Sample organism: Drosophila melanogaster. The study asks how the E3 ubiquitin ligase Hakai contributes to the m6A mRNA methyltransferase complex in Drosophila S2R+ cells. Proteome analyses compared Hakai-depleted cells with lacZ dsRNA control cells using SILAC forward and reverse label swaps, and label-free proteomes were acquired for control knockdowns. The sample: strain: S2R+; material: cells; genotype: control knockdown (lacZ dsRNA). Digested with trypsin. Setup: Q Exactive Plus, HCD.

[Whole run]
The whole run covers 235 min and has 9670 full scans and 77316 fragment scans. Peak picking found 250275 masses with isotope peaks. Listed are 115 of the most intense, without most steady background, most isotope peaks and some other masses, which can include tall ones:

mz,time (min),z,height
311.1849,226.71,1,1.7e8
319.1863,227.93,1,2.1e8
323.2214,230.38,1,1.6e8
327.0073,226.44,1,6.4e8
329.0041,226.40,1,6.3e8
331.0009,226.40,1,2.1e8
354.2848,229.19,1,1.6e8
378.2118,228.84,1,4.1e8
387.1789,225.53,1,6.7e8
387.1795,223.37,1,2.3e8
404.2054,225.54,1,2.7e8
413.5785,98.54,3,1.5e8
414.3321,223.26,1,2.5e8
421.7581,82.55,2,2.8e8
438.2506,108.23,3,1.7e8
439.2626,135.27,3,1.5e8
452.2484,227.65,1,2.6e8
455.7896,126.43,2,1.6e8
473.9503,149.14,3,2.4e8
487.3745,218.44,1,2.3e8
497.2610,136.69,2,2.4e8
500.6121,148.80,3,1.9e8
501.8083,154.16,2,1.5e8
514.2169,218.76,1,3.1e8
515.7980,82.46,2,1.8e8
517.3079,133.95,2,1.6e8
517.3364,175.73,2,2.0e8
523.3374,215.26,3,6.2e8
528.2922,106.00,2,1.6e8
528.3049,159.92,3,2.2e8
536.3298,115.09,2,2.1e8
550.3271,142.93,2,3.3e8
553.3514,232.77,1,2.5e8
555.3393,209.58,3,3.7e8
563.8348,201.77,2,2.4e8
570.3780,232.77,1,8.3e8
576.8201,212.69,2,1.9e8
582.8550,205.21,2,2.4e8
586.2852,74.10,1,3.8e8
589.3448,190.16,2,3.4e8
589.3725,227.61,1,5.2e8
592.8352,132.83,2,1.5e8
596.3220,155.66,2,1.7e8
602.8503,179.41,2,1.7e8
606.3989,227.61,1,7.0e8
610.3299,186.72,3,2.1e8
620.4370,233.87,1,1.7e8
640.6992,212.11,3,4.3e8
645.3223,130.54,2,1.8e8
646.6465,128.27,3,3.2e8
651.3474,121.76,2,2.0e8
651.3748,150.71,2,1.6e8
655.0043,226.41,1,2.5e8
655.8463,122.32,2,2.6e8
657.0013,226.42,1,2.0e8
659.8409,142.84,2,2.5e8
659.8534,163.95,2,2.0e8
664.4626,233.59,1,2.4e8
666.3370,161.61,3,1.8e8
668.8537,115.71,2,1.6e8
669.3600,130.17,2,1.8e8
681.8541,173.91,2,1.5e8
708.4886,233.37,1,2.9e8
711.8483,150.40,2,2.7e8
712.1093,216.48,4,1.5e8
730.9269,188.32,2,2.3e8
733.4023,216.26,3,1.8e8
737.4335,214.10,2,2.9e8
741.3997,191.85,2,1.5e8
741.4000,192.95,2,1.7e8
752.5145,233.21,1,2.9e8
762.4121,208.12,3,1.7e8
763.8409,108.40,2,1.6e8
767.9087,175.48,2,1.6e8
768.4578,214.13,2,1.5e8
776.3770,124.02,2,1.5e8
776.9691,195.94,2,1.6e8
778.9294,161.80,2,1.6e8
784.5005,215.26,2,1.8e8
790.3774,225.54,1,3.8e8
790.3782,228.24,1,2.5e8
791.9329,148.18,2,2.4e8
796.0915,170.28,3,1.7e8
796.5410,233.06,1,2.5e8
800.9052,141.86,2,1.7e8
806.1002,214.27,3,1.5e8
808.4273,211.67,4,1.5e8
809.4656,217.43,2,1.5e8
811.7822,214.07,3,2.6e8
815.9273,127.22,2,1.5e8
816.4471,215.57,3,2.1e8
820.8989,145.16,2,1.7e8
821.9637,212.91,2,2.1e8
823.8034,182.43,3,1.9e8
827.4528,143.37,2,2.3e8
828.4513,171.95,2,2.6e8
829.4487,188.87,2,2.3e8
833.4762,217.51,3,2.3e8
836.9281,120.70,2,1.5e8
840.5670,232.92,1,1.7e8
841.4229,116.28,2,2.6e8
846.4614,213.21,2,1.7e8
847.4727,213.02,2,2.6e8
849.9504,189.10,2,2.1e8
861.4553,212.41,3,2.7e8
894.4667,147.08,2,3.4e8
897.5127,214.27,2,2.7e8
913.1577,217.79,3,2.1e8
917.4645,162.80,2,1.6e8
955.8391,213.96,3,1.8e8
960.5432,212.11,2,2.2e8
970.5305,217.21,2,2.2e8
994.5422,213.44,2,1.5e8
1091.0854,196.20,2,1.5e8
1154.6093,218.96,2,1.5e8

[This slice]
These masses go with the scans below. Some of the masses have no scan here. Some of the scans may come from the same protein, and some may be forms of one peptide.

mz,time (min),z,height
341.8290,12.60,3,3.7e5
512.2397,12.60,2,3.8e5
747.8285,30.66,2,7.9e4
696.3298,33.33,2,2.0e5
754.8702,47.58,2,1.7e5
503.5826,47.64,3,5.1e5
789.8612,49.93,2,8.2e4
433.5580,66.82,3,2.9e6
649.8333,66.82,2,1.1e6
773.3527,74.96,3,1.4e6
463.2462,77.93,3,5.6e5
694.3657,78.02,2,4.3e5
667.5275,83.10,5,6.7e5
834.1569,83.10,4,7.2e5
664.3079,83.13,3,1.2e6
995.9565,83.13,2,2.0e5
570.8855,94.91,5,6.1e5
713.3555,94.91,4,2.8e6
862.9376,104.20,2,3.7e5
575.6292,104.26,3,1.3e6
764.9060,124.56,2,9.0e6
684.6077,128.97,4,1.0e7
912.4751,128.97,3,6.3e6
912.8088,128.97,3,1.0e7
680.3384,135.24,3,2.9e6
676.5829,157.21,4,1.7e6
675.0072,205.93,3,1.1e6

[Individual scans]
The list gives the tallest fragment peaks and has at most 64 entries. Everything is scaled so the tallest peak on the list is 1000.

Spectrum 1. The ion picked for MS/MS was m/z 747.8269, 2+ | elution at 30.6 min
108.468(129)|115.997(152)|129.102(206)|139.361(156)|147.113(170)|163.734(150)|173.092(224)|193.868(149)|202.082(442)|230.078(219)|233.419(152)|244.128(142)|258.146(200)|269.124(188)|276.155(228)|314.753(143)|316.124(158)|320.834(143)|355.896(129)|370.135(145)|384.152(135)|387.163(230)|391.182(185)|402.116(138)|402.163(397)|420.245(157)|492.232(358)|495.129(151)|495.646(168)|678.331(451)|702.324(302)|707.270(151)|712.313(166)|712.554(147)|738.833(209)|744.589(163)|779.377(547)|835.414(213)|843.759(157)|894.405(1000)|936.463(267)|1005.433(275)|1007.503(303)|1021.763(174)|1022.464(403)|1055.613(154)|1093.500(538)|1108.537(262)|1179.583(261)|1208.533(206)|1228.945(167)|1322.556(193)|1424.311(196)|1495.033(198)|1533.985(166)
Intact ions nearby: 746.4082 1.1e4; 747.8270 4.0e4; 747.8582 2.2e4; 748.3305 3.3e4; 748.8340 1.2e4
Call: ATNDAQDTSVTDEK
Confidence: probable
From: Titin (clone 1.14, B7Z0I8)
Peak assignments: {"129.102": "y1-H2O", "147.113": "y1", "173.092": "b2", "202.082": "internal-ND-CO", "230.078": "internal-ND", "258.146": "y2-H2O", "269.124": "b3-H2O", "276.155": "y2", "384.152": "b4-H2O", "391.182": "y3", "402.163": "b4", "492.232": "y4", "678.331": "y6", "712.313": "y13++", "738.833": "prec-H2O++", "779.377": "y7", "894.405": "y8", "1005.433": "y9-NH3", "1022.464": "y9", "1093.500": "y10", "1208.533": "y11"}

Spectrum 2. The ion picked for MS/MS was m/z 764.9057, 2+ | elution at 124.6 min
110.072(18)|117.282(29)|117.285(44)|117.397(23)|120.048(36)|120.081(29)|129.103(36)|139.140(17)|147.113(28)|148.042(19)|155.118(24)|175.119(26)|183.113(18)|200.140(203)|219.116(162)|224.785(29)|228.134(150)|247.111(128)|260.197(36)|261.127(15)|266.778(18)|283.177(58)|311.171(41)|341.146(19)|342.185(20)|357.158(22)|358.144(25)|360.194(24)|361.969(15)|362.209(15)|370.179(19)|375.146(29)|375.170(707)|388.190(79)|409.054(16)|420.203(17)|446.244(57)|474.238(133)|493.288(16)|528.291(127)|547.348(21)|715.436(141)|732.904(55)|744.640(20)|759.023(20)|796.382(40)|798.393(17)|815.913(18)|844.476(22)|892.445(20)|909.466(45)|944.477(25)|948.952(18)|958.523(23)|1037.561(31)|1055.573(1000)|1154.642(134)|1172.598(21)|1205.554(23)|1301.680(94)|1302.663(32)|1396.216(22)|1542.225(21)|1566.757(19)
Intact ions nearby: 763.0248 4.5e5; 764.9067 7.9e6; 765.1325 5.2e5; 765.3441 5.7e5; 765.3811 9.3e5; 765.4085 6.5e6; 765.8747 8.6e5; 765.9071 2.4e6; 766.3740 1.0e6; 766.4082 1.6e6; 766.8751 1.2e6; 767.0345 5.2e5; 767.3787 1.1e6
Call: NIM(ox)VPNEPASTVLK
Confidence: secure
From: Titin (clone 1.14, B7Z0I8)
Peak assignments: {"129.103": "y1-H2O", "147.113": "y1", "200.140": "a2", "219.116": "internal-M(ox)V-CO", "228.134": "b2", "247.111": "internal-M(ox)V", "260.197": "y2", "261.127": "internal-IM(ox)", "311.171": "b3-CH4SO", "341.146": "internal-PNE", "357.158": "b3-H2O", "358.144": "b3-NH3", "360.194": "internal-IM(ox)V", "375.170": "b3", "446.244": "a4", "474.238": "b4", "528.291": "y10++", "547.348": "y5", "715.436": "y7", "732.904": "prec-CH4SO++", "844.476": "y8", "958.523": "y9", "1037.561": "y10-H2O", "1055.573": "y10", "1154.642": "y11", "1301.680": "y12"}

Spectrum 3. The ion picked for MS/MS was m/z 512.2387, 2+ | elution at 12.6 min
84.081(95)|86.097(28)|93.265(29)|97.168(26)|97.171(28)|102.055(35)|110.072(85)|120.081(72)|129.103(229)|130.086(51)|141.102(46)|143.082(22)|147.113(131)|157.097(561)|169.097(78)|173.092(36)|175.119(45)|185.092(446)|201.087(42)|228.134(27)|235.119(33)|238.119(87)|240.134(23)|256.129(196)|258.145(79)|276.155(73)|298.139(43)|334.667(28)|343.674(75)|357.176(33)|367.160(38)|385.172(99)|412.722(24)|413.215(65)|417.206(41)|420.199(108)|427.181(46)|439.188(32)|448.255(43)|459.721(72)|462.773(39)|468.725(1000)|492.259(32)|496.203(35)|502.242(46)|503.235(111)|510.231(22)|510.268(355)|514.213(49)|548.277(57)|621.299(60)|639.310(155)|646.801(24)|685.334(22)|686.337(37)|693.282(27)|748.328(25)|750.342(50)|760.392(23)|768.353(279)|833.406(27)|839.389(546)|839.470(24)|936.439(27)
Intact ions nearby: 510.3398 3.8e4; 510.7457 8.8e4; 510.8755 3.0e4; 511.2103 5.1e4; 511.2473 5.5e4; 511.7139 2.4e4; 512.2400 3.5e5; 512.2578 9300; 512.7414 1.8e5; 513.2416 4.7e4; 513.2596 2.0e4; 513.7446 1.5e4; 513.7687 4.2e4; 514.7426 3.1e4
Call: SPAEEPHEK
Confidence: secure
From: Titin (clone 1.14, B7Z0I8)
Peak assignments: {"84.081": "Imm-K-NH3", "102.055": "Imm-E", "110.072": "Imm-H", "129.103": "y1-H2O", "130.086": "y1-NH3", "141.102": "internal-PA-CO", "147.113": "y1", "157.097": "a2", "169.097": "internal-PA", "173.092": "internal-AE-CO", "185.092": "b2", "201.087": "internal-AE", "228.134": "a3", "235.119": "internal-PH", "238.119": "b3-H2O", "256.129": "b3", "258.145": "y2-H2O", "276.155": "y2", "298.139": "internal-PAE", "357.176": "a4", "367.160": "b4-H2O", "385.172": "b4", "413.215": "y3", "420.199": "y7++", "427.181": "internal-PAEE", "439.188": "b8++", "459.721": "y8-H2O++", "468.725": "y8++", "492.259": "y4-H2O", "496.203": "b5-H2O", "503.235": "prec-H2O++", "510.268": "y4", "514.213": "b5", "621.299": "y5-H2O", "639.310": "y5", "748.328": "b7", "750.342": "y6-H2O", "768.353": "y6", "839.389": "y7", "936.439": "y8"}

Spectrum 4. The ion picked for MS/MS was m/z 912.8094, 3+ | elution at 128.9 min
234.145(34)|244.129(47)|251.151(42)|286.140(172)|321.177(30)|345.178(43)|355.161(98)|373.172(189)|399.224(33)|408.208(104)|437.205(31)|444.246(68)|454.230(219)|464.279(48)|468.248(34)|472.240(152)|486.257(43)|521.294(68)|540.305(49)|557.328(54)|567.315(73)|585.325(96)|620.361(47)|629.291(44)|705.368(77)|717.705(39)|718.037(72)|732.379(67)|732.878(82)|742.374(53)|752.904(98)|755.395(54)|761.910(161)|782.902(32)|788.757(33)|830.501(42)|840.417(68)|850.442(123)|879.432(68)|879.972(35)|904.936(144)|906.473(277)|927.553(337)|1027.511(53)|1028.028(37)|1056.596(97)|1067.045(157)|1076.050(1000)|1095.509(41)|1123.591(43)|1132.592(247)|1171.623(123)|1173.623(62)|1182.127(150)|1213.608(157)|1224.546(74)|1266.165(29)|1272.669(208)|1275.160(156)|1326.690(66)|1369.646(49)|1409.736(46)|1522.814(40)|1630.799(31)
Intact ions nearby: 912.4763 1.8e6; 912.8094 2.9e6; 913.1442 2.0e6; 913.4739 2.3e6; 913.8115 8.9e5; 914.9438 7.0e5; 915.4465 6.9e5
Call: SVGEVLPSNKSDLHTDEPPIVISSSK with an M+1 precursor
Confidence: secure
From: Titin (clone 1.14, B7Z0I8)
Peak assignments: {"234.145": "y2", "244.129": "b3", "251.151": "internal-LH", "286.140": "internal-VGE", "321.177": "y3", "345.178": "a4", "355.161": "b4-H2O", "373.172": "b4", "399.224": "internal-GEVL", "408.208": "y4", "444.246": "a5", "454.230": "b5-H2O", "464.279": "y9++", "472.240": "b5", "521.294": "y5", "557.328": "a6", "567.315": "b6-H2O", "585.325": "b6", "620.361": "y6", "629.291": "internal-PSNKSD", "705.368": "y13++", "732.379": "b14++", "732.878": "b14++ isotope", "752.904": "y14-H2O++", "761.910": "y14++", "782.902": "b15++", "830.501": "y8", "840.417": "b16++", "850.442": "y24+++", "904.936": "b17++", "906.473": "prec-H2O+++", "927.553": "y9", "1056.596": "y10", "1067.045": "y20-H2O++", "1076.050": "y20++", "1123.591": "y21-H2O++", "1132.592": "y21++", "1171.623": "y11", "1173.623": "y22-NH3++", "1182.127": "y22++", "1213.608": "b12", "1266.165": "y24-H2O++", "1272.669": "y12", "1275.160": "y24++", "1326.690": "b13", "1409.736": "y13", "1522.814": "y14"}

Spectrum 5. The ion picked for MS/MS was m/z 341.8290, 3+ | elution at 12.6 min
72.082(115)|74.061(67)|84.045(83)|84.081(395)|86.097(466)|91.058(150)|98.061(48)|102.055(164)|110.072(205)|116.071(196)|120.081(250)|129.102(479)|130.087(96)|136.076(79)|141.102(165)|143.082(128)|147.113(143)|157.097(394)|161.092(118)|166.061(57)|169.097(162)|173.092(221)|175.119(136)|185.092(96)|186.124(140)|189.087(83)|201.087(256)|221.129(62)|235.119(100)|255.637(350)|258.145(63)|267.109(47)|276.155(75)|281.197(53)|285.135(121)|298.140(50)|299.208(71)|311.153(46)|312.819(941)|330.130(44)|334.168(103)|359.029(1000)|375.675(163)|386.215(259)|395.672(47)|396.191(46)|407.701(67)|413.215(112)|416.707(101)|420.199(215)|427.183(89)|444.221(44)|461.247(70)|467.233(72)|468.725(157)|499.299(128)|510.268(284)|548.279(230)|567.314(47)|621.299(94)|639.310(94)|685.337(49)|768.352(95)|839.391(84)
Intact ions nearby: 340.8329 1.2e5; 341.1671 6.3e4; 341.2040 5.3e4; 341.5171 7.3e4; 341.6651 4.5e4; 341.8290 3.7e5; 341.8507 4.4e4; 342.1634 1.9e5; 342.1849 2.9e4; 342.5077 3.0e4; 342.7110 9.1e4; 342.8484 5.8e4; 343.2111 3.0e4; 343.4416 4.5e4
The same neutral mass as scan 3, at another charge and at about the same time. Recurring here: that scan's y2, y3, y4, y5, y6, y7, y7++ and y8++.
Call: SPAEEPHEK
Confidence: secure
From: Titin (clone 1.14, B7Z0I8)
Peak assignments: {"74.061": "y1++", "84.045": "Imm-E-H2O", "84.081": "Imm-K-NH3", "102.055": "Imm-E", "110.072": "Imm-H", "129.102": "y1-H2O", "130.087": "y1-NH3", "147.113": "y1", "157.097": "a2", "185.092": "b2", "255.637": "y4++", "258.145": "y2-H2O", "276.155": "y2", "298.140": "internal-PAE", "311.153": "y5-H2O++", "312.819": "y8+++", "330.130": "internal-AEE", "375.675": "y6-H2O++", "396.191": "y3-NH3", "413.215": "y3", "420.199": "y7++", "427.183": "internal-PAEE", "468.725": "y8++", "510.268": "y4", "621.299": "y5-H2O", "639.310": "y5", "768.352": "y6", "839.391": "y7"}

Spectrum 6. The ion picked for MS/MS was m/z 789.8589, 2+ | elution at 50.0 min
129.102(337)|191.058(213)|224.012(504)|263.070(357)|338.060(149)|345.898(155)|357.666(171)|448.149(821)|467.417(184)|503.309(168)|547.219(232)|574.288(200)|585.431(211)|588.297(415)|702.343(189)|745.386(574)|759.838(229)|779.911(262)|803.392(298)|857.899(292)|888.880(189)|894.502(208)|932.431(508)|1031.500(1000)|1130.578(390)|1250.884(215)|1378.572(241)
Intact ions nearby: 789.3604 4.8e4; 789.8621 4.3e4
Call: M(ox)DNAVVETNPQTDK with an M+1 precursor
Confidence: secure
From: Titin (clone 1.14, B7Z0I8)
Peak assignments: {"129.102": "y1-H2O", "263.070": "b2", "448.149": "b4", "547.219": "b5", "588.297": "y5", "702.343": "y6", "803.392": "y7", "932.431": "y8", "1031.500": "y9", "1130.578": "y10"}

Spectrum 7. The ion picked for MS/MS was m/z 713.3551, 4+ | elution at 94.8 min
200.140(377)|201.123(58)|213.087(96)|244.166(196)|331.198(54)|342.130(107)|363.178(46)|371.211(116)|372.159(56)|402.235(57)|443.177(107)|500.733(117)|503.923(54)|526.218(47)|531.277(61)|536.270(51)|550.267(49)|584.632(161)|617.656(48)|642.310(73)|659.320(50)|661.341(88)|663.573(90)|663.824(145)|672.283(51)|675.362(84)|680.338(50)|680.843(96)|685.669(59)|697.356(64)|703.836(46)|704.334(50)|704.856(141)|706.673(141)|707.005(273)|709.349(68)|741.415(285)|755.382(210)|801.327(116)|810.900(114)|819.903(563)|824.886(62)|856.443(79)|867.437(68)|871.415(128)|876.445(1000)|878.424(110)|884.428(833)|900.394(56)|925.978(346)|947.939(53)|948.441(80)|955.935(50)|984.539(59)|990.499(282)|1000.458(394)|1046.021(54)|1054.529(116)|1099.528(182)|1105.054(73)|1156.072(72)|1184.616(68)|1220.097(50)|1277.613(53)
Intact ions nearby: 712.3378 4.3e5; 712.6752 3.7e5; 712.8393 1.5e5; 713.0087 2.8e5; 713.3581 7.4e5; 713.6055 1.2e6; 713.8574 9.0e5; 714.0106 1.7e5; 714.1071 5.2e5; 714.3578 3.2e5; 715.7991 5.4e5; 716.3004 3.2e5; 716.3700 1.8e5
Call: AKPDETTQEVIETSHAEKDPIEASPK
Confidence: secure
From: Titin (clone 1.14, B7Z0I8)
Peak assignments: {"200.140": "b2", "213.087": "internal-PD", "244.166": "y2", "331.198": "y3", "342.130": "internal-PDE", "363.178": "b7-H2O++", "371.211": "y7++", "402.235": "y4", "443.177": "internal-PDET", "500.733": "b9++", "503.923": "y14+++", "531.277": "y5", "550.267": "b10++", "584.632": "y16+++", "617.656": "y17+++", "642.310": "b6", "661.341": "y12++", "663.573": "y24++++", "663.824": "y24++++ isotope", "672.283": "internal-PDETTQ", "704.856": "y13++", "741.415": "y7", "755.382": "y14++", "810.900": "y15-H2O++", "819.903": "y15++", "856.443": "y8", "867.437": "y16-H2O++", "871.415": "b8", "876.445": "y16++", "884.428": "y24+++", "925.978": "y17++", "984.539": "y9", "990.499": "y18++", "1000.458": "b9", "1046.021": "y19-NH3++", "1054.529": "y19++", "1099.528": "b10", "1105.054": "y20++", "1184.616": "y11", "1220.097": "y22++", "1277.613": "y23++"}

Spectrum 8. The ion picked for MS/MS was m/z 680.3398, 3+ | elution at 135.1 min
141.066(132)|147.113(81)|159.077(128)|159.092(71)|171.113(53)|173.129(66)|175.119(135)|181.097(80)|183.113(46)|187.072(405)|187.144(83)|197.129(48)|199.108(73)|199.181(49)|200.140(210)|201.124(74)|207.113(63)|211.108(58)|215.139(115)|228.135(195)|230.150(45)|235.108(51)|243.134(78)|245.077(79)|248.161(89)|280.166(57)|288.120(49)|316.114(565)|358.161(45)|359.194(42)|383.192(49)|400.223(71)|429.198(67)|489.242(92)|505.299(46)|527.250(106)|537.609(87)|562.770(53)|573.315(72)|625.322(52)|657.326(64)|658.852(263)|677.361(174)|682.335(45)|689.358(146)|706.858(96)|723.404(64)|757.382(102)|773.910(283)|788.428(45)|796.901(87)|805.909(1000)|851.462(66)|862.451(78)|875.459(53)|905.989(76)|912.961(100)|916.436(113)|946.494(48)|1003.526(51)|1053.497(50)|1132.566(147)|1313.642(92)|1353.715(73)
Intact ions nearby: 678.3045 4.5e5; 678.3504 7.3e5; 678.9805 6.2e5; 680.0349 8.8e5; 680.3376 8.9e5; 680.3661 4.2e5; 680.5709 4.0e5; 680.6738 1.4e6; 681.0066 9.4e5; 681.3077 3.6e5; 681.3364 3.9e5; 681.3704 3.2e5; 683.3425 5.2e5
Call: ADELPTVSEM(ox)VQAFKETK
Confidence: secure
From: Titin (clone 1.14, B7Z0I8)
Peak assignments: {"147.113": "y1", "159.077": "a2", "171.113": "internal-PT-CO", "173.129": "internal-TV-CO", "181.097": "internal-PT-H2O", "183.113": "internal-TV-H2O", "187.072": "b2", "199.108": "internal-PT", "200.140": "internal-VQ-CO", "201.124": "internal-TV", "215.139": "internal-EL-CO", "228.135": "internal-VQ", "230.150": "y2-H2O", "243.134": "internal-EL", "245.077": "internal-DE", "248.161": "y2", "288.120": "a3", "316.114": "b3", "358.161": "internal-DEL", "359.194": "y3-H2O", "429.198": "b4", "505.299": "y4", "625.322": "y11-CH4SO++", "657.326": "y11++", "706.858": "y12++", "723.404": "y6", "757.382": "y13++", "773.910": "y14-CH4SO++", "796.901": "y14-H2O++", "805.909": "y14++", "851.462": "y7", "862.451": "y15++", "1313.642": "y11"}

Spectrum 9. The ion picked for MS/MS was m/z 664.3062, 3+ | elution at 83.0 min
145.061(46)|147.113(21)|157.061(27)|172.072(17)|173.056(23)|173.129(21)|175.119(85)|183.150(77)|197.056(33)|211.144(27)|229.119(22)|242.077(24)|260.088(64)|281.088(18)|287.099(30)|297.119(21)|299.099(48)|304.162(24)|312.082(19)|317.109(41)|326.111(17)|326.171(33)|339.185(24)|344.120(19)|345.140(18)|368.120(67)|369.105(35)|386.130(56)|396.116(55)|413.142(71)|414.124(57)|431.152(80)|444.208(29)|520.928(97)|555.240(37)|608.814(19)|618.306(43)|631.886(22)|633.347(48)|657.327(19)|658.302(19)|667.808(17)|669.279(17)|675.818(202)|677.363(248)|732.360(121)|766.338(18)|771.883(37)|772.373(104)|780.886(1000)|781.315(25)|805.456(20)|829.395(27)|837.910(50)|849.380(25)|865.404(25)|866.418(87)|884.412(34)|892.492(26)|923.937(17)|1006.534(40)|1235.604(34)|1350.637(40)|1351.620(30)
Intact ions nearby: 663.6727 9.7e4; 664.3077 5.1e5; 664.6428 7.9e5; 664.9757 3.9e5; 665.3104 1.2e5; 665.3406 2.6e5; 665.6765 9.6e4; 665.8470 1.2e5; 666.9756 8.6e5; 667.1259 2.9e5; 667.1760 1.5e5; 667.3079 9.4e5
Call: SGDGNPIDNDNSKPYIER
Confidence: secure
From: Titin (clone 1.14, B7Z0I8)
Peak assignments: {"145.061": "b2", "172.072": "internal-GN", "173.056": "internal-GD", "175.119": "y1", "183.150": "internal-PI-CO", "211.144": "internal-PI", "229.119": "internal-ID", "242.077": "b3-H2O", "260.088": "b3", "287.099": "internal-DGN", "299.099": "b4-H2O", "304.162": "y2", "317.109": "b4", "326.171": "internal-PID", "339.185": "y5++", "344.120": "internal-NDN", "413.142": "b5-H2O", "414.124": "b5-NH3", "431.152": "b5", "555.240": "internal-PIDND", "618.306": "y10++", "658.302": "prec-H2O+++", "675.818": "y11++", "677.363": "y5", "732.360": "y12++", "771.883": "y13-H2O++", "772.373": "y13-NH3++", "780.886": "y13++", "805.456": "y6", "829.395": "y14-NH3++", "837.910": "y14++", "866.418": "y15++", "892.492": "y7", "923.937": "y16++", "1006.534": "y8", "1235.604": "y10", "1350.637": "y11"}

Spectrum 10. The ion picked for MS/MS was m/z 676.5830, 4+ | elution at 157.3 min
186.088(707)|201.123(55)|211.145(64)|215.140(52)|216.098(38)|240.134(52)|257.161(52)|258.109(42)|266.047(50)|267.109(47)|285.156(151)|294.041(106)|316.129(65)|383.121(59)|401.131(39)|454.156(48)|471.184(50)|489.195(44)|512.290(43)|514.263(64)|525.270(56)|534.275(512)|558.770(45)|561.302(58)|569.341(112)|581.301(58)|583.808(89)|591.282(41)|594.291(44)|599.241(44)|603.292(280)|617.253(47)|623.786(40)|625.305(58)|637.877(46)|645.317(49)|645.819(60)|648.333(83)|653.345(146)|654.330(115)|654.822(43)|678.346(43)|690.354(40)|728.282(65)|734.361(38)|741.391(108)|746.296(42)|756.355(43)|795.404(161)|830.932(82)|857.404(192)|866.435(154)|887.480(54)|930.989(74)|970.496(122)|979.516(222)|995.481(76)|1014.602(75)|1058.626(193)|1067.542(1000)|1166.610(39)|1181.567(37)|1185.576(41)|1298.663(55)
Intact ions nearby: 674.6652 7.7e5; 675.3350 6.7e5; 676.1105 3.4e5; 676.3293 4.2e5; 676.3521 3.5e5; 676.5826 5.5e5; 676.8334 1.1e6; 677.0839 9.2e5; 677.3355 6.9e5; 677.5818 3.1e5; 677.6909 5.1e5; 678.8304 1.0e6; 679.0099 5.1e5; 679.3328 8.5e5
Call: QSDSAQEPSIAYKLEESVNLTEHK
Confidence: secure
From: Titin (clone 1.14, B7Z0I8)
Peak assignments: {"216.098": "b2", "401.131": "b4-NH3", "471.184": "b5-H2O", "489.195": "b5", "514.263": "y4", "599.241": "b6-H2O", "617.253": "b6", "653.345": "y17+++", "728.282": "b7-H2O", "741.391": "y6", "746.296": "b7", "830.932": "y14++", "887.480": "y15++", "930.989": "y16++", "979.516": "y17++", "1185.576": "y10", "1298.663": "y11"}
Likely also present: ANVPLTEDFAFK (2+, m/z 676.35): b2 186.088, b3 285.156, y4 512.290, y6 756.355, y7 857.404, y8 970.496, y9 1067.542, y10 1166.610

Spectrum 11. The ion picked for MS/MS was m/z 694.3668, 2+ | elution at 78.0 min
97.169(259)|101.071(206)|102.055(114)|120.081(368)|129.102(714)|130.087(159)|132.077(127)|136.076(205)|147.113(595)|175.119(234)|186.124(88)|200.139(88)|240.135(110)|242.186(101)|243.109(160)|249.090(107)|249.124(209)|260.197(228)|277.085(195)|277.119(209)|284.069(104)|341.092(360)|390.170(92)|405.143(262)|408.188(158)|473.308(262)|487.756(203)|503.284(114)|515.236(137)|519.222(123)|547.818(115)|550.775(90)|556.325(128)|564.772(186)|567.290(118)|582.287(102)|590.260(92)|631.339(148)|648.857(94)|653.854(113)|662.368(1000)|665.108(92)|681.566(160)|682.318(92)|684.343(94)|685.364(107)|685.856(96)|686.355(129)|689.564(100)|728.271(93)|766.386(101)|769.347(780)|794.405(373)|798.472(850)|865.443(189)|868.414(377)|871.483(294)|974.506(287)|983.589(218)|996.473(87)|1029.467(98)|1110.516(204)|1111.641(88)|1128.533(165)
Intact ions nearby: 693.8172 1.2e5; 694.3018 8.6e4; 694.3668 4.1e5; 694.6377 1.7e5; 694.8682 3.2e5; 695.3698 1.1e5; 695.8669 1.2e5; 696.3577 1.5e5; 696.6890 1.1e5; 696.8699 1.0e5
Call: M(ox)EQGKPLDNVLK
Confidence: secure
From: Titin (clone 1.14, B7Z0I8)
Peak assignments: {"101.071": "Imm-Q", "102.055": "Imm-E", "129.102": "y1-H2O", "130.087": "y1-NH3", "147.113": "y1", "242.186": "y2-H2O", "249.090": "a2", "260.197": "y2", "277.085": "b2", "405.143": "b3", "473.308": "y4", "515.236": "b9++", "547.818": "y10-NH3++", "556.325": "y10++", "564.772": "b10++", "590.260": "b5", "662.368": "prec-CH4SO++", "685.364": "prec-H2O++", "685.856": "prec-NH3++", "686.355": "prec-NH3++ isotope", "798.472": "y7", "983.589": "y9", "1029.467": "b9", "1110.516": "b10-H2O", "1111.641": "y10", "1128.533": "b10"}

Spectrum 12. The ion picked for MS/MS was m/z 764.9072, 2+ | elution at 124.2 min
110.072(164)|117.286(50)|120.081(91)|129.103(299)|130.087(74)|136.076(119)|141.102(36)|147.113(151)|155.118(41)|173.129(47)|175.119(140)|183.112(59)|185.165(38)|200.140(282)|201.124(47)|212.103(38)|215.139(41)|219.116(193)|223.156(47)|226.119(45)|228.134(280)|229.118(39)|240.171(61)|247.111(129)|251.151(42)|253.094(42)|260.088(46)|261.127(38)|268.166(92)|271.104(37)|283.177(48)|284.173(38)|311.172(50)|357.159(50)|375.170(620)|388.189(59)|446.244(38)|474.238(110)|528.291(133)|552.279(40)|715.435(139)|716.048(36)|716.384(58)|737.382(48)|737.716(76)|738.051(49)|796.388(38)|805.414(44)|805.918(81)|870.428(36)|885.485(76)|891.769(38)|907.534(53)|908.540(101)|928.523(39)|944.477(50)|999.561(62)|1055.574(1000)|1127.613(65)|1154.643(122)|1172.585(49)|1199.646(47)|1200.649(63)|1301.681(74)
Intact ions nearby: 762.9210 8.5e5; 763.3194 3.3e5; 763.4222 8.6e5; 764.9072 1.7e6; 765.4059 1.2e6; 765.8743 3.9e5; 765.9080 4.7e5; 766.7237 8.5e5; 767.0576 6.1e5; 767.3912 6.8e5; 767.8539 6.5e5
The same precursor as scan 2 and at about the same time. Shared peaks include that scan's b3, b4, y1, y7, y10, y10++, y11 and y12.
Call: NIM(ox)VPNEPASTVLK
Confidence: probable
From: Titin (clone 1.14, B7Z0I8)
Peak assignments: {"129.103": "y1-H2O", "130.087": "y1-NH3", "147.113": "y1", "173.129": "internal-TV-CO", "183.112": "internal-TV-H2O", "200.140": "a2", "201.124": "internal-TV", "212.103": "internal-PN", "219.116": "internal-M(ox)V-CO", "228.134": "b2", "247.111": "internal-M(ox)V", "261.127": "internal-IM(ox)", "311.172": "b3-CH4SO", "357.159": "b3-H2O", "375.170": "b3", "446.244": "a4", "474.238": "b4", "528.291": "y10++", "715.435": "y7", "1055.574": "y10", "1154.643": "y11", "1301.681": "y12"}

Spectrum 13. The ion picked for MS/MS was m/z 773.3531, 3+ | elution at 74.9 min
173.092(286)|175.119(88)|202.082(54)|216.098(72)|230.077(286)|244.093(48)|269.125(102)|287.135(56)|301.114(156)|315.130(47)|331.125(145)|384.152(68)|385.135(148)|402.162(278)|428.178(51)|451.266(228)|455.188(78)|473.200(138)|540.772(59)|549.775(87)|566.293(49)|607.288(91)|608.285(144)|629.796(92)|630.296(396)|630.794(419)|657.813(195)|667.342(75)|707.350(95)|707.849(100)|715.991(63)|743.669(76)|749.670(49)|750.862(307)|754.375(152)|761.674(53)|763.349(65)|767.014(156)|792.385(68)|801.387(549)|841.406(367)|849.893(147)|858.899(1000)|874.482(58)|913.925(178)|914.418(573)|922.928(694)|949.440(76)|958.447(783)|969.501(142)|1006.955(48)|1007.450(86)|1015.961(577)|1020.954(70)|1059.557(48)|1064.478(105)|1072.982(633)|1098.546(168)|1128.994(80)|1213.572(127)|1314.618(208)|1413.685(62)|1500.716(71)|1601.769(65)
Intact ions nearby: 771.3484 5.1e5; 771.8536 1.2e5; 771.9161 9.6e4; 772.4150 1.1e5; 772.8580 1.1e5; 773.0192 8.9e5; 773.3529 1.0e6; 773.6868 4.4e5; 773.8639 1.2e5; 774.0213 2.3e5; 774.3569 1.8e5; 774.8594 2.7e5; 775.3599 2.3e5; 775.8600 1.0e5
Call: ATNDAQDTSVTDEKSSTDLYR with an M+1 precursor
Confidence: secure
From: Titin (clone 1.14, B7Z0I8)
Peak assignments: {"173.092": "b2", "175.119": "y1", "202.082": "internal-ND-CO", "216.098": "internal-TN", "230.077": "internal-ND", "244.093": "internal-QD", "269.125": "b3-H2O", "287.135": "b3", "301.114": "internal-NDA", "315.130": "internal-DAQ", "331.125": "internal-TND", "384.152": "b4-H2O", "385.135": "b4-NH3", "402.162": "b4", "451.266": "y3", "455.188": "b5-H2O", "473.200": "b5", "540.772": "y9-H2O++", "549.775": "y9++", "566.293": "y4", "607.288": "y10++", "657.813": "y11++", "667.342": "y5", "707.350": "y12++", "707.849": "y12++ isotope", "750.862": "y13++", "754.375": "y6", "767.014": "prec-H2O+++", "792.385": "y14-H2O++", "801.387": "y14++", "841.406": "y7", "849.893": "y15-H2O++", "858.899": "y15++", "913.925": "y16-H2O++", "914.418": "y16-NH3++", "922.928": "y16++", "949.440": "y17-H2O++", "958.447": "y17++", "969.501": "y8", "1006.955": "y18-H2O++", "1007.450": "y18-NH3++", "1015.961": "y18++", "1064.478": "y19-NH3++", "1072.982": "y19++", "1098.546": "y9", "1213.572": "y10", "1314.618": "y11", "1413.685": "y12", "1500.716": "y13", "1601.769": "y14"}

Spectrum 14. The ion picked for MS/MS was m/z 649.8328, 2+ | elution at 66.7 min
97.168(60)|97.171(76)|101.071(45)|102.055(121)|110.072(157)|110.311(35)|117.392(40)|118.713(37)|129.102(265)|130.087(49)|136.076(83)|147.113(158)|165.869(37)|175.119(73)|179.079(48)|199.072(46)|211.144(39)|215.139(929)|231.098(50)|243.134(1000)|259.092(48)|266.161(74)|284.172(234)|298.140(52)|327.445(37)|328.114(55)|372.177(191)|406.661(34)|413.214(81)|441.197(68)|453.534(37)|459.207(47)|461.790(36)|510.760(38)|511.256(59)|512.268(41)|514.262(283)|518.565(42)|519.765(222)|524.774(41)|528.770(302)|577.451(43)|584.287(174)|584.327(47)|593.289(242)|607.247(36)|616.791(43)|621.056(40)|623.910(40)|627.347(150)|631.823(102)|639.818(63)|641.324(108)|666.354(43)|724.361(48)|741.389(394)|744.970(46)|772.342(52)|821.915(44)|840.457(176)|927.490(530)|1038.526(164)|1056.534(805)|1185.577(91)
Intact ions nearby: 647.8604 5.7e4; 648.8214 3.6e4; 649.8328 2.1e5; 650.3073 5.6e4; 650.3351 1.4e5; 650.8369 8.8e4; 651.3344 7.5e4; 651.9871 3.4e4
Compared with scan 10, the neutral mass is about 1404.65 Da lighter. Recurring here: scan 10's y4, y6 and y10.
Call: LEESVNLTEHK
Confidence: secure
From: Titin (clone 1.14, B7Z0I8)
Peak assignments: {"102.055": "Imm-E", "110.072": "Imm-H", "129.102": "y1-H2O", "130.087": "y1-NH3", "147.113": "y1", "215.139": "a2", "231.098": "internal-TE", "243.134": "b2", "259.092": "internal-EE", "266.161": "y2-H2O", "284.172": "y2", "372.177": "b3", "413.214": "y3", "441.197": "b4-H2O", "459.207": "b4", "514.262": "y4", "519.765": "y9-H2O++", "528.770": "y9++", "584.287": "y10-H2O++", "593.289": "y10++", "627.347": "y5", "641.324": "prec-NH3++", "724.361": "y6-NH3", "741.389": "y6", "840.457": "y7", "927.490": "y8", "1038.526": "y9-H2O", "1056.534": "y9", "1185.577": "y10"}

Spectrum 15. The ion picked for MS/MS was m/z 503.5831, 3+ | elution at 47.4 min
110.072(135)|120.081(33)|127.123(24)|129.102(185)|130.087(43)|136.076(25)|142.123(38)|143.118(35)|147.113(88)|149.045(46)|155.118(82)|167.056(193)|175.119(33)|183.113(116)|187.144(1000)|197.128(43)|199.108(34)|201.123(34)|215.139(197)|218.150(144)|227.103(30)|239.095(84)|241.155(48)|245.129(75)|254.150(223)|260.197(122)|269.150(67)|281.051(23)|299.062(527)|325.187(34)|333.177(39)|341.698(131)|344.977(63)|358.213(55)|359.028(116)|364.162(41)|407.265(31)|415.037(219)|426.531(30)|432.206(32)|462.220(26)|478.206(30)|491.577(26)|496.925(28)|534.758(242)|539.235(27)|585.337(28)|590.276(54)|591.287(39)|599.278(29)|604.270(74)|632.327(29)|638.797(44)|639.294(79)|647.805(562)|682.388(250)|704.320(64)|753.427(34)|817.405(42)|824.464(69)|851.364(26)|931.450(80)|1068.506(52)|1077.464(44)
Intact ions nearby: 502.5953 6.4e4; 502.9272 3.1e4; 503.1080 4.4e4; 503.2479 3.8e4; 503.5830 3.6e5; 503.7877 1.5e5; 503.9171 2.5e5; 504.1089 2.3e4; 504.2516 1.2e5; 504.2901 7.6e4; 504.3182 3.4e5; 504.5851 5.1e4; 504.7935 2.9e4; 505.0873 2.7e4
Call: TIPEHNLNQEDAK
Confidence: secure
From: Titin (clone 1.14, B7Z0I8)
Peak assignments: {"110.072": "Imm-H", "129.102": "y1-H2O", "130.087": "y1-NH3", "147.113": "y1", "187.144": "a2", "197.128": "b2-H2O", "199.108": "internal-PE-CO", "201.123": "y2-NH3", "215.139": "b2", "218.150": "y2", "227.103": "internal-PE", "333.177": "y3", "364.162": "internal-PEH", "432.206": "y11+++", "462.220": "y4", "478.206": "internal-PEHN", "534.758": "y9++", "590.276": "y5", "591.287": "internal-PEHNL", "599.278": "y10++", "638.797": "y11-H2O++", "639.294": "y11-NH3++", "647.805": "y11++", "704.320": "y6", "817.405": "y7", "931.450": "y8", "1068.506": "y9"}

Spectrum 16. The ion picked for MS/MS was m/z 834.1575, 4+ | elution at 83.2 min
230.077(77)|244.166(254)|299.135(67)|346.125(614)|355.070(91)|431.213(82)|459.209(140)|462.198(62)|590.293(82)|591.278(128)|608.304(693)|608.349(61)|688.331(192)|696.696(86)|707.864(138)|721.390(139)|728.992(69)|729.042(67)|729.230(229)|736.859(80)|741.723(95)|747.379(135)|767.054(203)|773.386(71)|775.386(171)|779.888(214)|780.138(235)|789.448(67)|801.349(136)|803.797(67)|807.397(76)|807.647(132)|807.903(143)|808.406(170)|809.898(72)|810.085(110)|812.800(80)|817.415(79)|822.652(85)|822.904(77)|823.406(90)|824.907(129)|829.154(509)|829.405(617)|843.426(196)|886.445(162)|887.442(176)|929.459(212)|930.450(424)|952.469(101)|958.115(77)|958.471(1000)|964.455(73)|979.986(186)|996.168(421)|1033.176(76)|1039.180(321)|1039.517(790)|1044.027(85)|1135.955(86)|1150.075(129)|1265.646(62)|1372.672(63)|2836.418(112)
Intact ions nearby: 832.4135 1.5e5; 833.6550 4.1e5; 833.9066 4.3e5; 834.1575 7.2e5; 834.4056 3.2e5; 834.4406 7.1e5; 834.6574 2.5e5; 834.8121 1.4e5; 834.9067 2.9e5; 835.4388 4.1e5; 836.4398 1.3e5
Call: SEELSEETKPDKVSSAAESDRPVTETSPTPK with an M+2 precursor
Confidence: probable
From: Titin (clone 1.14, B7Z0I8)
Peak assignments: {"244.166": "y2", "346.125": "b3", "431.213": "a4", "459.209": "b4", "707.864": "y13++", "736.859": "b13++", "747.379": "y28++++", "767.054": "y22+++", "807.903": "y15++", "808.406": "y15++ isotope", "829.154": "prec-H2O++++", "829.405": "prec-NH3++++", "843.426": "y16++", "886.445": "y25+++", "929.459": "y26+++", "930.450": "y18++", "958.471": "y27+++", "979.986": "y19++", "996.168": "y28+++", "1039.180": "y29+++", "1039.517": "y29+++ isotope", "1044.027": "y20++", "1150.075": "y22++"}

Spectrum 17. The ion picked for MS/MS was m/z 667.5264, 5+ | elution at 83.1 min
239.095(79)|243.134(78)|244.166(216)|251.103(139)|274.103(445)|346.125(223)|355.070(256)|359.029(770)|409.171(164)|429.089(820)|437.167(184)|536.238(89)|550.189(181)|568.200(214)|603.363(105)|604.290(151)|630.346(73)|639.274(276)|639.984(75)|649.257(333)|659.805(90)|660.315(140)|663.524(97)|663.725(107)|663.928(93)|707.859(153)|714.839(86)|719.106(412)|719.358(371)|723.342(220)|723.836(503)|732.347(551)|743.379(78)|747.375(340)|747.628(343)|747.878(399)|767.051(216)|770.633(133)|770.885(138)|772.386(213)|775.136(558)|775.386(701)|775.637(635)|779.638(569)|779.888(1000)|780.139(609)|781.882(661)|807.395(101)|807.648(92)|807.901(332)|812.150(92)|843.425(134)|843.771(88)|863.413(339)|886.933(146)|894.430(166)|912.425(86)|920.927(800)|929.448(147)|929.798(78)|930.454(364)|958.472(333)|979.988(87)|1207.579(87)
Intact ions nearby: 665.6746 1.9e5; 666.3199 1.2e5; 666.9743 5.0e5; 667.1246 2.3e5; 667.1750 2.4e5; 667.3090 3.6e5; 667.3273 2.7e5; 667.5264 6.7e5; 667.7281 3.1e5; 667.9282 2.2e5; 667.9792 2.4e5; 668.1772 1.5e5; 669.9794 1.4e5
Call: SEELSEETKPDKVSSAAESDRPVTETSPTPK with an M+2 precursor
Confidence: probable
From: Titin (clone 1.14, B7Z0I8)
Peak assignments: {"244.166": "y2", "346.125": "b3", "630.346": "y6", "663.524": "prec-H2O^5", "663.725": "prec-NH3^5", "663.928": "prec-NH3^5 isotope", "707.859": "y13++", "767.051": "y22+++", "772.386": "y14++", "807.901": "y15++", "843.425": "y16++", "886.933": "y17++", "930.454": "y18++", "958.472": "y27+++", "979.988": "y19++"}

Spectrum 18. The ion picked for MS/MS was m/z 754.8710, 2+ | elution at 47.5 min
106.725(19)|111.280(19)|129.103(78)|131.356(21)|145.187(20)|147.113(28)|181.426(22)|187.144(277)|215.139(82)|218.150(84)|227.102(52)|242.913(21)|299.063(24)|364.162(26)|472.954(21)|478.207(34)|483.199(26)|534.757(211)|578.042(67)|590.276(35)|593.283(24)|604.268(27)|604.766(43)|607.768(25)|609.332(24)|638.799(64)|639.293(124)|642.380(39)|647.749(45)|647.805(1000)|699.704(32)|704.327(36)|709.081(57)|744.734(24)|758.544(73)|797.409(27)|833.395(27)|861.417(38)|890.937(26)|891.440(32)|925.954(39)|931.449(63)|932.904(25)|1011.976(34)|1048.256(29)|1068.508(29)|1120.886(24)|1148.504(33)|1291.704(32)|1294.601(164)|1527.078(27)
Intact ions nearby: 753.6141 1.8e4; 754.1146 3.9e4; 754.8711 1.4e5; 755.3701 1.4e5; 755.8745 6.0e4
The same neutral mass as scan 15, at another charge and at about the same time. The peaks in common include scan 15's y1, y2, y5, y6, y8, y9, y9++ and y11++.
Call: TIPEHNLNQEDAK
Confidence: secure
From: Titin (clone 1.14, B7Z0I8)
Peak assignments: {"129.103": "y1-H2O", "147.113": "y1", "187.144": "a2", "215.139": "b2", "218.150": "y2", "227.102": "internal-PE", "364.162": "internal-PEH", "478.207": "internal-PEHN", "534.757": "y9++", "590.276": "y5", "638.799": "y11-H2O++", "639.293": "y11-NH3++", "647.805": "y11++", "704.327": "y6", "931.449": "y8", "1068.508": "y9", "1294.601": "y11"}

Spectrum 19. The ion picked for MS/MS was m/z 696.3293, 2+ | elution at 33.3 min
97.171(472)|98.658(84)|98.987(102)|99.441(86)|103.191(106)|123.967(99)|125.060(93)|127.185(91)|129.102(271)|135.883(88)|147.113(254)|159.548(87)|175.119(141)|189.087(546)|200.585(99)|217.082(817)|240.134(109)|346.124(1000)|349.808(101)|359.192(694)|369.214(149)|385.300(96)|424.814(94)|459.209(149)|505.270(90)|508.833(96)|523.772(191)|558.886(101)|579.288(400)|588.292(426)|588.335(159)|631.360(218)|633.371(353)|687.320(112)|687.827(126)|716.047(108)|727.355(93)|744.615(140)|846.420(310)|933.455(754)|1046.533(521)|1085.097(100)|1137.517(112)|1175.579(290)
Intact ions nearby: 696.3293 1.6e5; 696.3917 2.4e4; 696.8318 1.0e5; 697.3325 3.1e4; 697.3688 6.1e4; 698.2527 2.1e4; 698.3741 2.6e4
Call: SEELSEETKPDK
Confidence: secure
From: Titin (clone 1.14, B7Z0I8)
Peak assignments: {"129.102": "y1-H2O", "147.113": "y1", "189.087": "a2", "217.082": "b2", "346.124": "b3", "359.192": "y3", "459.209": "b4", "523.772": "y9++", "579.288": "y10-H2O++", "588.292": "y10++", "588.335": "y5", "687.320": "prec-H2O++", "687.827": "prec-H2O++ isotope", "846.420": "y7", "933.455": "y8", "1046.533": "y9", "1175.579": "y10"}

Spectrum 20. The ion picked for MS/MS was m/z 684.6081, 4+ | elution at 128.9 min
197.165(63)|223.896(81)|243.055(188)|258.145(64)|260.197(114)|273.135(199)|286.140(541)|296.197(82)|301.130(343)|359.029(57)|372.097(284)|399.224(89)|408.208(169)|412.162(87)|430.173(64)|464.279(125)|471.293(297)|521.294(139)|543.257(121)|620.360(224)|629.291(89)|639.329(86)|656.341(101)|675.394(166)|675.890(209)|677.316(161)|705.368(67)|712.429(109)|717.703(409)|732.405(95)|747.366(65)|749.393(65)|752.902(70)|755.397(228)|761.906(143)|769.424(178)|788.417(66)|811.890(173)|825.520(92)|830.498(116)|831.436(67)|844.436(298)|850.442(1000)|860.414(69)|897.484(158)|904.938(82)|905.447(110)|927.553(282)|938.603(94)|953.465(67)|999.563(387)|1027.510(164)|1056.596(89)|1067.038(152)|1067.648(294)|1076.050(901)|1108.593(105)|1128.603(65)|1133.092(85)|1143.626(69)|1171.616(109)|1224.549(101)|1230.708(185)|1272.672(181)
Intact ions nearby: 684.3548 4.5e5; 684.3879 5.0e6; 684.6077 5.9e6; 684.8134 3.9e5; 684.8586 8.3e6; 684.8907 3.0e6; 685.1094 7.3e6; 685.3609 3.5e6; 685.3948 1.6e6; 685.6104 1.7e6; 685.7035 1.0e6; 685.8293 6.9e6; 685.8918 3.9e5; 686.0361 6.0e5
Call: SVGEVLPSNKSDLHTDEPPIVISSSK
Confidence: secure
From: Titin (clone 1.14, B7Z0I8)
Peak assignments: {"286.140": "internal-VGE", "399.224": "internal-GEVL", "408.208": "y4", "464.279": "y9++", "521.294": "y5", "620.360": "y6", "629.291": "internal-PSNKSD", "656.341": "y18+++", "705.368": "y13++", "717.703": "y20+++", "752.902": "y14-H2O++", "755.397": "y21+++", "761.906": "y14++", "788.417": "y22+++", "830.498": "y8", "831.436": "y23+++", "850.442": "y24+++", "904.938": "b17++", "905.447": "b17++ isotope", "927.553": "y9", "953.465": "b18++", "1056.596": "y10", "1067.038": "y20-H2O++", "1076.050": "y20++", "1171.616": "y11", "1272.672": "y12"}

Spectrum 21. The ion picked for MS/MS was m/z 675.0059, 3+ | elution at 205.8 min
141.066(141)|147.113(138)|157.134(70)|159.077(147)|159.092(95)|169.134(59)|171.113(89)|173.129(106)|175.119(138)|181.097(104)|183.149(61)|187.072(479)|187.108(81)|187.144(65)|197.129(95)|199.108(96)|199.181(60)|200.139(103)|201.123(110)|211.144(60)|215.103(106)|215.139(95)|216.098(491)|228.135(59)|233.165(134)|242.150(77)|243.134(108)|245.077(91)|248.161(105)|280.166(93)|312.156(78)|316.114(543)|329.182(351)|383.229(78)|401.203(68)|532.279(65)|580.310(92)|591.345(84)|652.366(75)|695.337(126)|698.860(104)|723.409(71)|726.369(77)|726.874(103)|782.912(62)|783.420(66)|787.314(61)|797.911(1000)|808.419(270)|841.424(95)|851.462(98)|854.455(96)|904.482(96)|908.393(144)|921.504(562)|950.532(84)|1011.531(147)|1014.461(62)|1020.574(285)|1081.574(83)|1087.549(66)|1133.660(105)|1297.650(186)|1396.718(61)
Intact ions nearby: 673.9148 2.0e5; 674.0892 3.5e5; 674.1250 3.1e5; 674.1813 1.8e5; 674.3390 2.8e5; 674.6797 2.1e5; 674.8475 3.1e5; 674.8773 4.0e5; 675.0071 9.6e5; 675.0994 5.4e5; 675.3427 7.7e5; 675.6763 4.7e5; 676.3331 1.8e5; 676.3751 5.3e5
Relative to scan 8, the neutral mass is about 16.00 Da lighter. The peaks in common include that scan's b2, b3, y1, y2, y6 and y7. Moved by the same mass, divided by the ion's charge: scan 8's y11 to 1297.650, y12++ to 698.860, y14++ to 797.911, y15++ to 854.455.
Call: ADELPTVSEMVQAFKETK
Confidence: secure
From: Titin (clone 1.14, B7Z0I8)
Peak assignments: {"147.113": "y1", "159.077": "a2", "187.072": "b2", "248.161": "y2", "316.114": "b3", "532.279": "y9-H2O++", "652.366": "y5", "698.860": "y12++", "723.409": "y6", "726.369": "b7", "797.911": "y14++", "851.462": "y7", "854.455": "y15++", "950.532": "y8", "1081.574": "y9", "1297.650": "y11", "1396.718": "y12"}

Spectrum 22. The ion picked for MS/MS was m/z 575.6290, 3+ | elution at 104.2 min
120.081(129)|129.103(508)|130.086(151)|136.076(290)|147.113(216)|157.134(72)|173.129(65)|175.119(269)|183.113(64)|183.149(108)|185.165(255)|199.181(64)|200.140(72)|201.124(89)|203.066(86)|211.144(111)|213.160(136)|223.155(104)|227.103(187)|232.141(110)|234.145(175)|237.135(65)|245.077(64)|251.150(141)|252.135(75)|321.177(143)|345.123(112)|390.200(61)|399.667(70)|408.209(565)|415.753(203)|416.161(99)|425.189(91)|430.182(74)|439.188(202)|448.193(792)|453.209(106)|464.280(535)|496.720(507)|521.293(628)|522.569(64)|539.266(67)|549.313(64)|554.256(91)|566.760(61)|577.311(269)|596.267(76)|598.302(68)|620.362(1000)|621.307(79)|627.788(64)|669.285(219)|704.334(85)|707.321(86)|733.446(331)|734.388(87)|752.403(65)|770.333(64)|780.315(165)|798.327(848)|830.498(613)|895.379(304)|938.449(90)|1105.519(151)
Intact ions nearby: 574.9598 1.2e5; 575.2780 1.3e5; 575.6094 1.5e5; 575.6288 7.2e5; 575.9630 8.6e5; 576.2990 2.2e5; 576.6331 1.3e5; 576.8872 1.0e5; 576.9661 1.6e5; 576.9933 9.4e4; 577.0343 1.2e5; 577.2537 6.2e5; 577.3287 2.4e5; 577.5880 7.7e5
Compared with scan 20, the neutral mass is about 1010.54 Da lighter. Recurring here: that scan's y4, y5, y6, y8 and y9++. Shifted by that mass, divided by the ion's charge: that scan's b17++ to 399.667 (b7++ here), b18++ to 448.193 (b8++ here).
Call: SDLHTDEPPIVISSSK
Confidence: secure
From: Titin (clone 1.14, B7Z0I8)
Peak assignments: {"129.103": "y1-H2O", "130.086": "y1-NH3", "147.113": "y1", "173.129": "internal-IS-CO", "183.113": "internal-IS-H2O", "183.149": "internal-PI-CO", "185.165": "internal-IV-CO", "201.124": "internal-IS", "203.066": "b2", "211.144": "internal-PI", "213.160": "internal-IV", "223.155": "internal-LH-CO", "227.103": "internal-EP", "234.145": "y2", "245.077": "internal-DE", "251.150": "internal-LH", "321.177": "y3", "390.200": "y4-H2O", "399.667": "b7++", "408.209": "y4", "415.753": "y8++", "439.188": "b8-H2O++", "448.193": "b8++", "453.209": "b4", "464.280": "y9++", "496.720": "b9++", "521.293": "y5", "554.256": "b5", "577.311": "y11-H2O++", "620.362": "y6", "669.285": "b6", "733.446": "y7", "770.333": "a7", "780.315": "b7-H2O", "798.327": "b7", "830.498": "y8", "895.379": "b8", "1105.519": "b10"}

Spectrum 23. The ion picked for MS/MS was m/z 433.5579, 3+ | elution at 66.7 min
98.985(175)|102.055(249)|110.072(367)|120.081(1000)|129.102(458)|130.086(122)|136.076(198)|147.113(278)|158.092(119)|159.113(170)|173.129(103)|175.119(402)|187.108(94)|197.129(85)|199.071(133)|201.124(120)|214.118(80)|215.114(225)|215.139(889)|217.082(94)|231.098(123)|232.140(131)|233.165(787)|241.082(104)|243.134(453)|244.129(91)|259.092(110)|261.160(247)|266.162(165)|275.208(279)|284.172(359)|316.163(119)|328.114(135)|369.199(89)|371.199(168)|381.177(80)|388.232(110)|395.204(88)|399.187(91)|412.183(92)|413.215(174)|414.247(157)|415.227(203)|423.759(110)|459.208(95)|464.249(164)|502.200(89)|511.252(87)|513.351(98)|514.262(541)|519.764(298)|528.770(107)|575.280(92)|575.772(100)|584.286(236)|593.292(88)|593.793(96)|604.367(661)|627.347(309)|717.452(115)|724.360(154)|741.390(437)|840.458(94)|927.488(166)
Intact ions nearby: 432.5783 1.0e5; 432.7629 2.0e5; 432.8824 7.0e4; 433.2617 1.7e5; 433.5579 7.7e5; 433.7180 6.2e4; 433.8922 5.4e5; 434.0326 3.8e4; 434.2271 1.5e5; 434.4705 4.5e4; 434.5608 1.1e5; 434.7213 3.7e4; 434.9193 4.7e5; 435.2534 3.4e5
Same neutral mass as scan 14, in a different charge state and at about the same time. The peaks in common include that scan's y3, y4, y5, y6, y7, y8, y9++ and y10++.
Call: LEESVNLTEHK
Confidence: secure
From: Titin (clone 1.14, B7Z0I8)
Peak assignments: {"102.055": "Imm-E", "110.072": "Imm-H", "129.102": "y1-H2O", "130.086": "y1-NH3", "147.113": "y1", "159.113": "internal-SV-CO", "187.108": "internal-SV", "199.071": "internal-ES-H2O", "214.118": "internal-VN", "215.139": "a2", "217.082": "internal-ES", "231.098": "internal-TE", "241.082": "internal-EE-H2O", "243.134": "b2", "259.092": "internal-EE", "266.162": "y2-H2O", "284.172": "y2", "371.199": "y6++", "395.204": "y3-H2O", "413.215": "y3", "459.208": "b4", "464.249": "y8++", "514.262": "y4", "519.764": "y9-H2O++", "528.770": "y9++", "584.286": "y10-H2O++", "593.292": "y10++", "593.793": "y10++ isotope", "627.347": "y5", "724.360": "y6-NH3", "741.390": "y6", "840.458": "y7", "927.488": "y8"}

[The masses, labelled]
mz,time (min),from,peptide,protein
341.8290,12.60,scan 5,SPAEEPHEK,clone 1.14
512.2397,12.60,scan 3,SPAEEPHEK,clone 1.14
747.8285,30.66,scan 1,ATNDAQDTSVTDEK,clone 1.14
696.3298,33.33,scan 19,SEELSEETKPDK,clone 1.14
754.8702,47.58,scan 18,TIPEHNLNQEDAK,clone 1.14
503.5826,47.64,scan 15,TIPEHNLNQEDAK,clone 1.14
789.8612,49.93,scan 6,M(ox)DNAVVETNPQTDK with an M+1 precursor,clone 1.14
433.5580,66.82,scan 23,LEESVNLTEHK,clone 1.14
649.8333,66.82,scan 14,LEESVNLTEHK,clone 1.14
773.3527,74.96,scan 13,ATNDAQDTSVTDEKSSTDLYR with an M+1 precursor,clone 1.14
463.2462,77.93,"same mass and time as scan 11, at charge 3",M(ox)EQGKPLDNVLK,clone 1.14
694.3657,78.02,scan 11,M(ox)EQGKPLDNVLK,clone 1.14
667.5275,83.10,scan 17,SEELSEETKPDKVSSAAESDRPVTETSPTPK with an M+2 precursor,clone 1.14
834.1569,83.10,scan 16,SEELSEETKPDKVSSAAESDRPVTETSPTPK with an M+2 precursor,clone 1.14
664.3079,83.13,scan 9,SGDGNPIDNDNSKPYIER,clone 1.14
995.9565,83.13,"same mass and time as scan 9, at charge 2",SGDGNPIDNDNSKPYIER,clone 1.14
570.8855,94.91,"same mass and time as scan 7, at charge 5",AKPDETTQEVIETSHAEKDPIEASPK,clone 1.14
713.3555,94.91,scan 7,AKPDETTQEVIETSHAEKDPIEASPK,clone 1.14
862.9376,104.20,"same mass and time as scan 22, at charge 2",SDLHTDEPPIVISSSK,clone 1.14
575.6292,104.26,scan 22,SDLHTDEPPIVISSSK,clone 1.14
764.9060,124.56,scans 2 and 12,NIM(ox)VPNEPASTVLK,clone 1.14
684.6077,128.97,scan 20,SVGEVLPSNKSDLHTDEPPIVISSSK,clone 1.14
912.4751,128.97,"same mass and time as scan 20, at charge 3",SVGEVLPSNKSDLHTDEPPIVISSSK,clone 1.14
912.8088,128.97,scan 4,SVGEVLPSNKSDLHTDEPPIVISSSK with an M+1 precursor,clone 1.14
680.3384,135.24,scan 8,ADELPTVSEM(ox)VQAFKETK,clone 1.14
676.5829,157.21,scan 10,QSDSAQEPSIAYKLEESVNLTEHK,clone 1.14
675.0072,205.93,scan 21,ADELPTVSEMVQAFKETK,clone 1.14

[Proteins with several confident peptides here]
- Scans 1, 2, 3, 4, 5, 6, 7, 8, 9, 10, 11, 12, 13, 14, 15, 16, 17, 18, 19, 20, 21, 22 and 23: 16 peptides of Titin (clone 1.14, B7Z0I8). These scans cover residues 935-946, 952-965, 1162-1185, 1348-1407, 1415-1463, 1589-1606, 1684-1718 and 1726-1739 of its 3441 residues.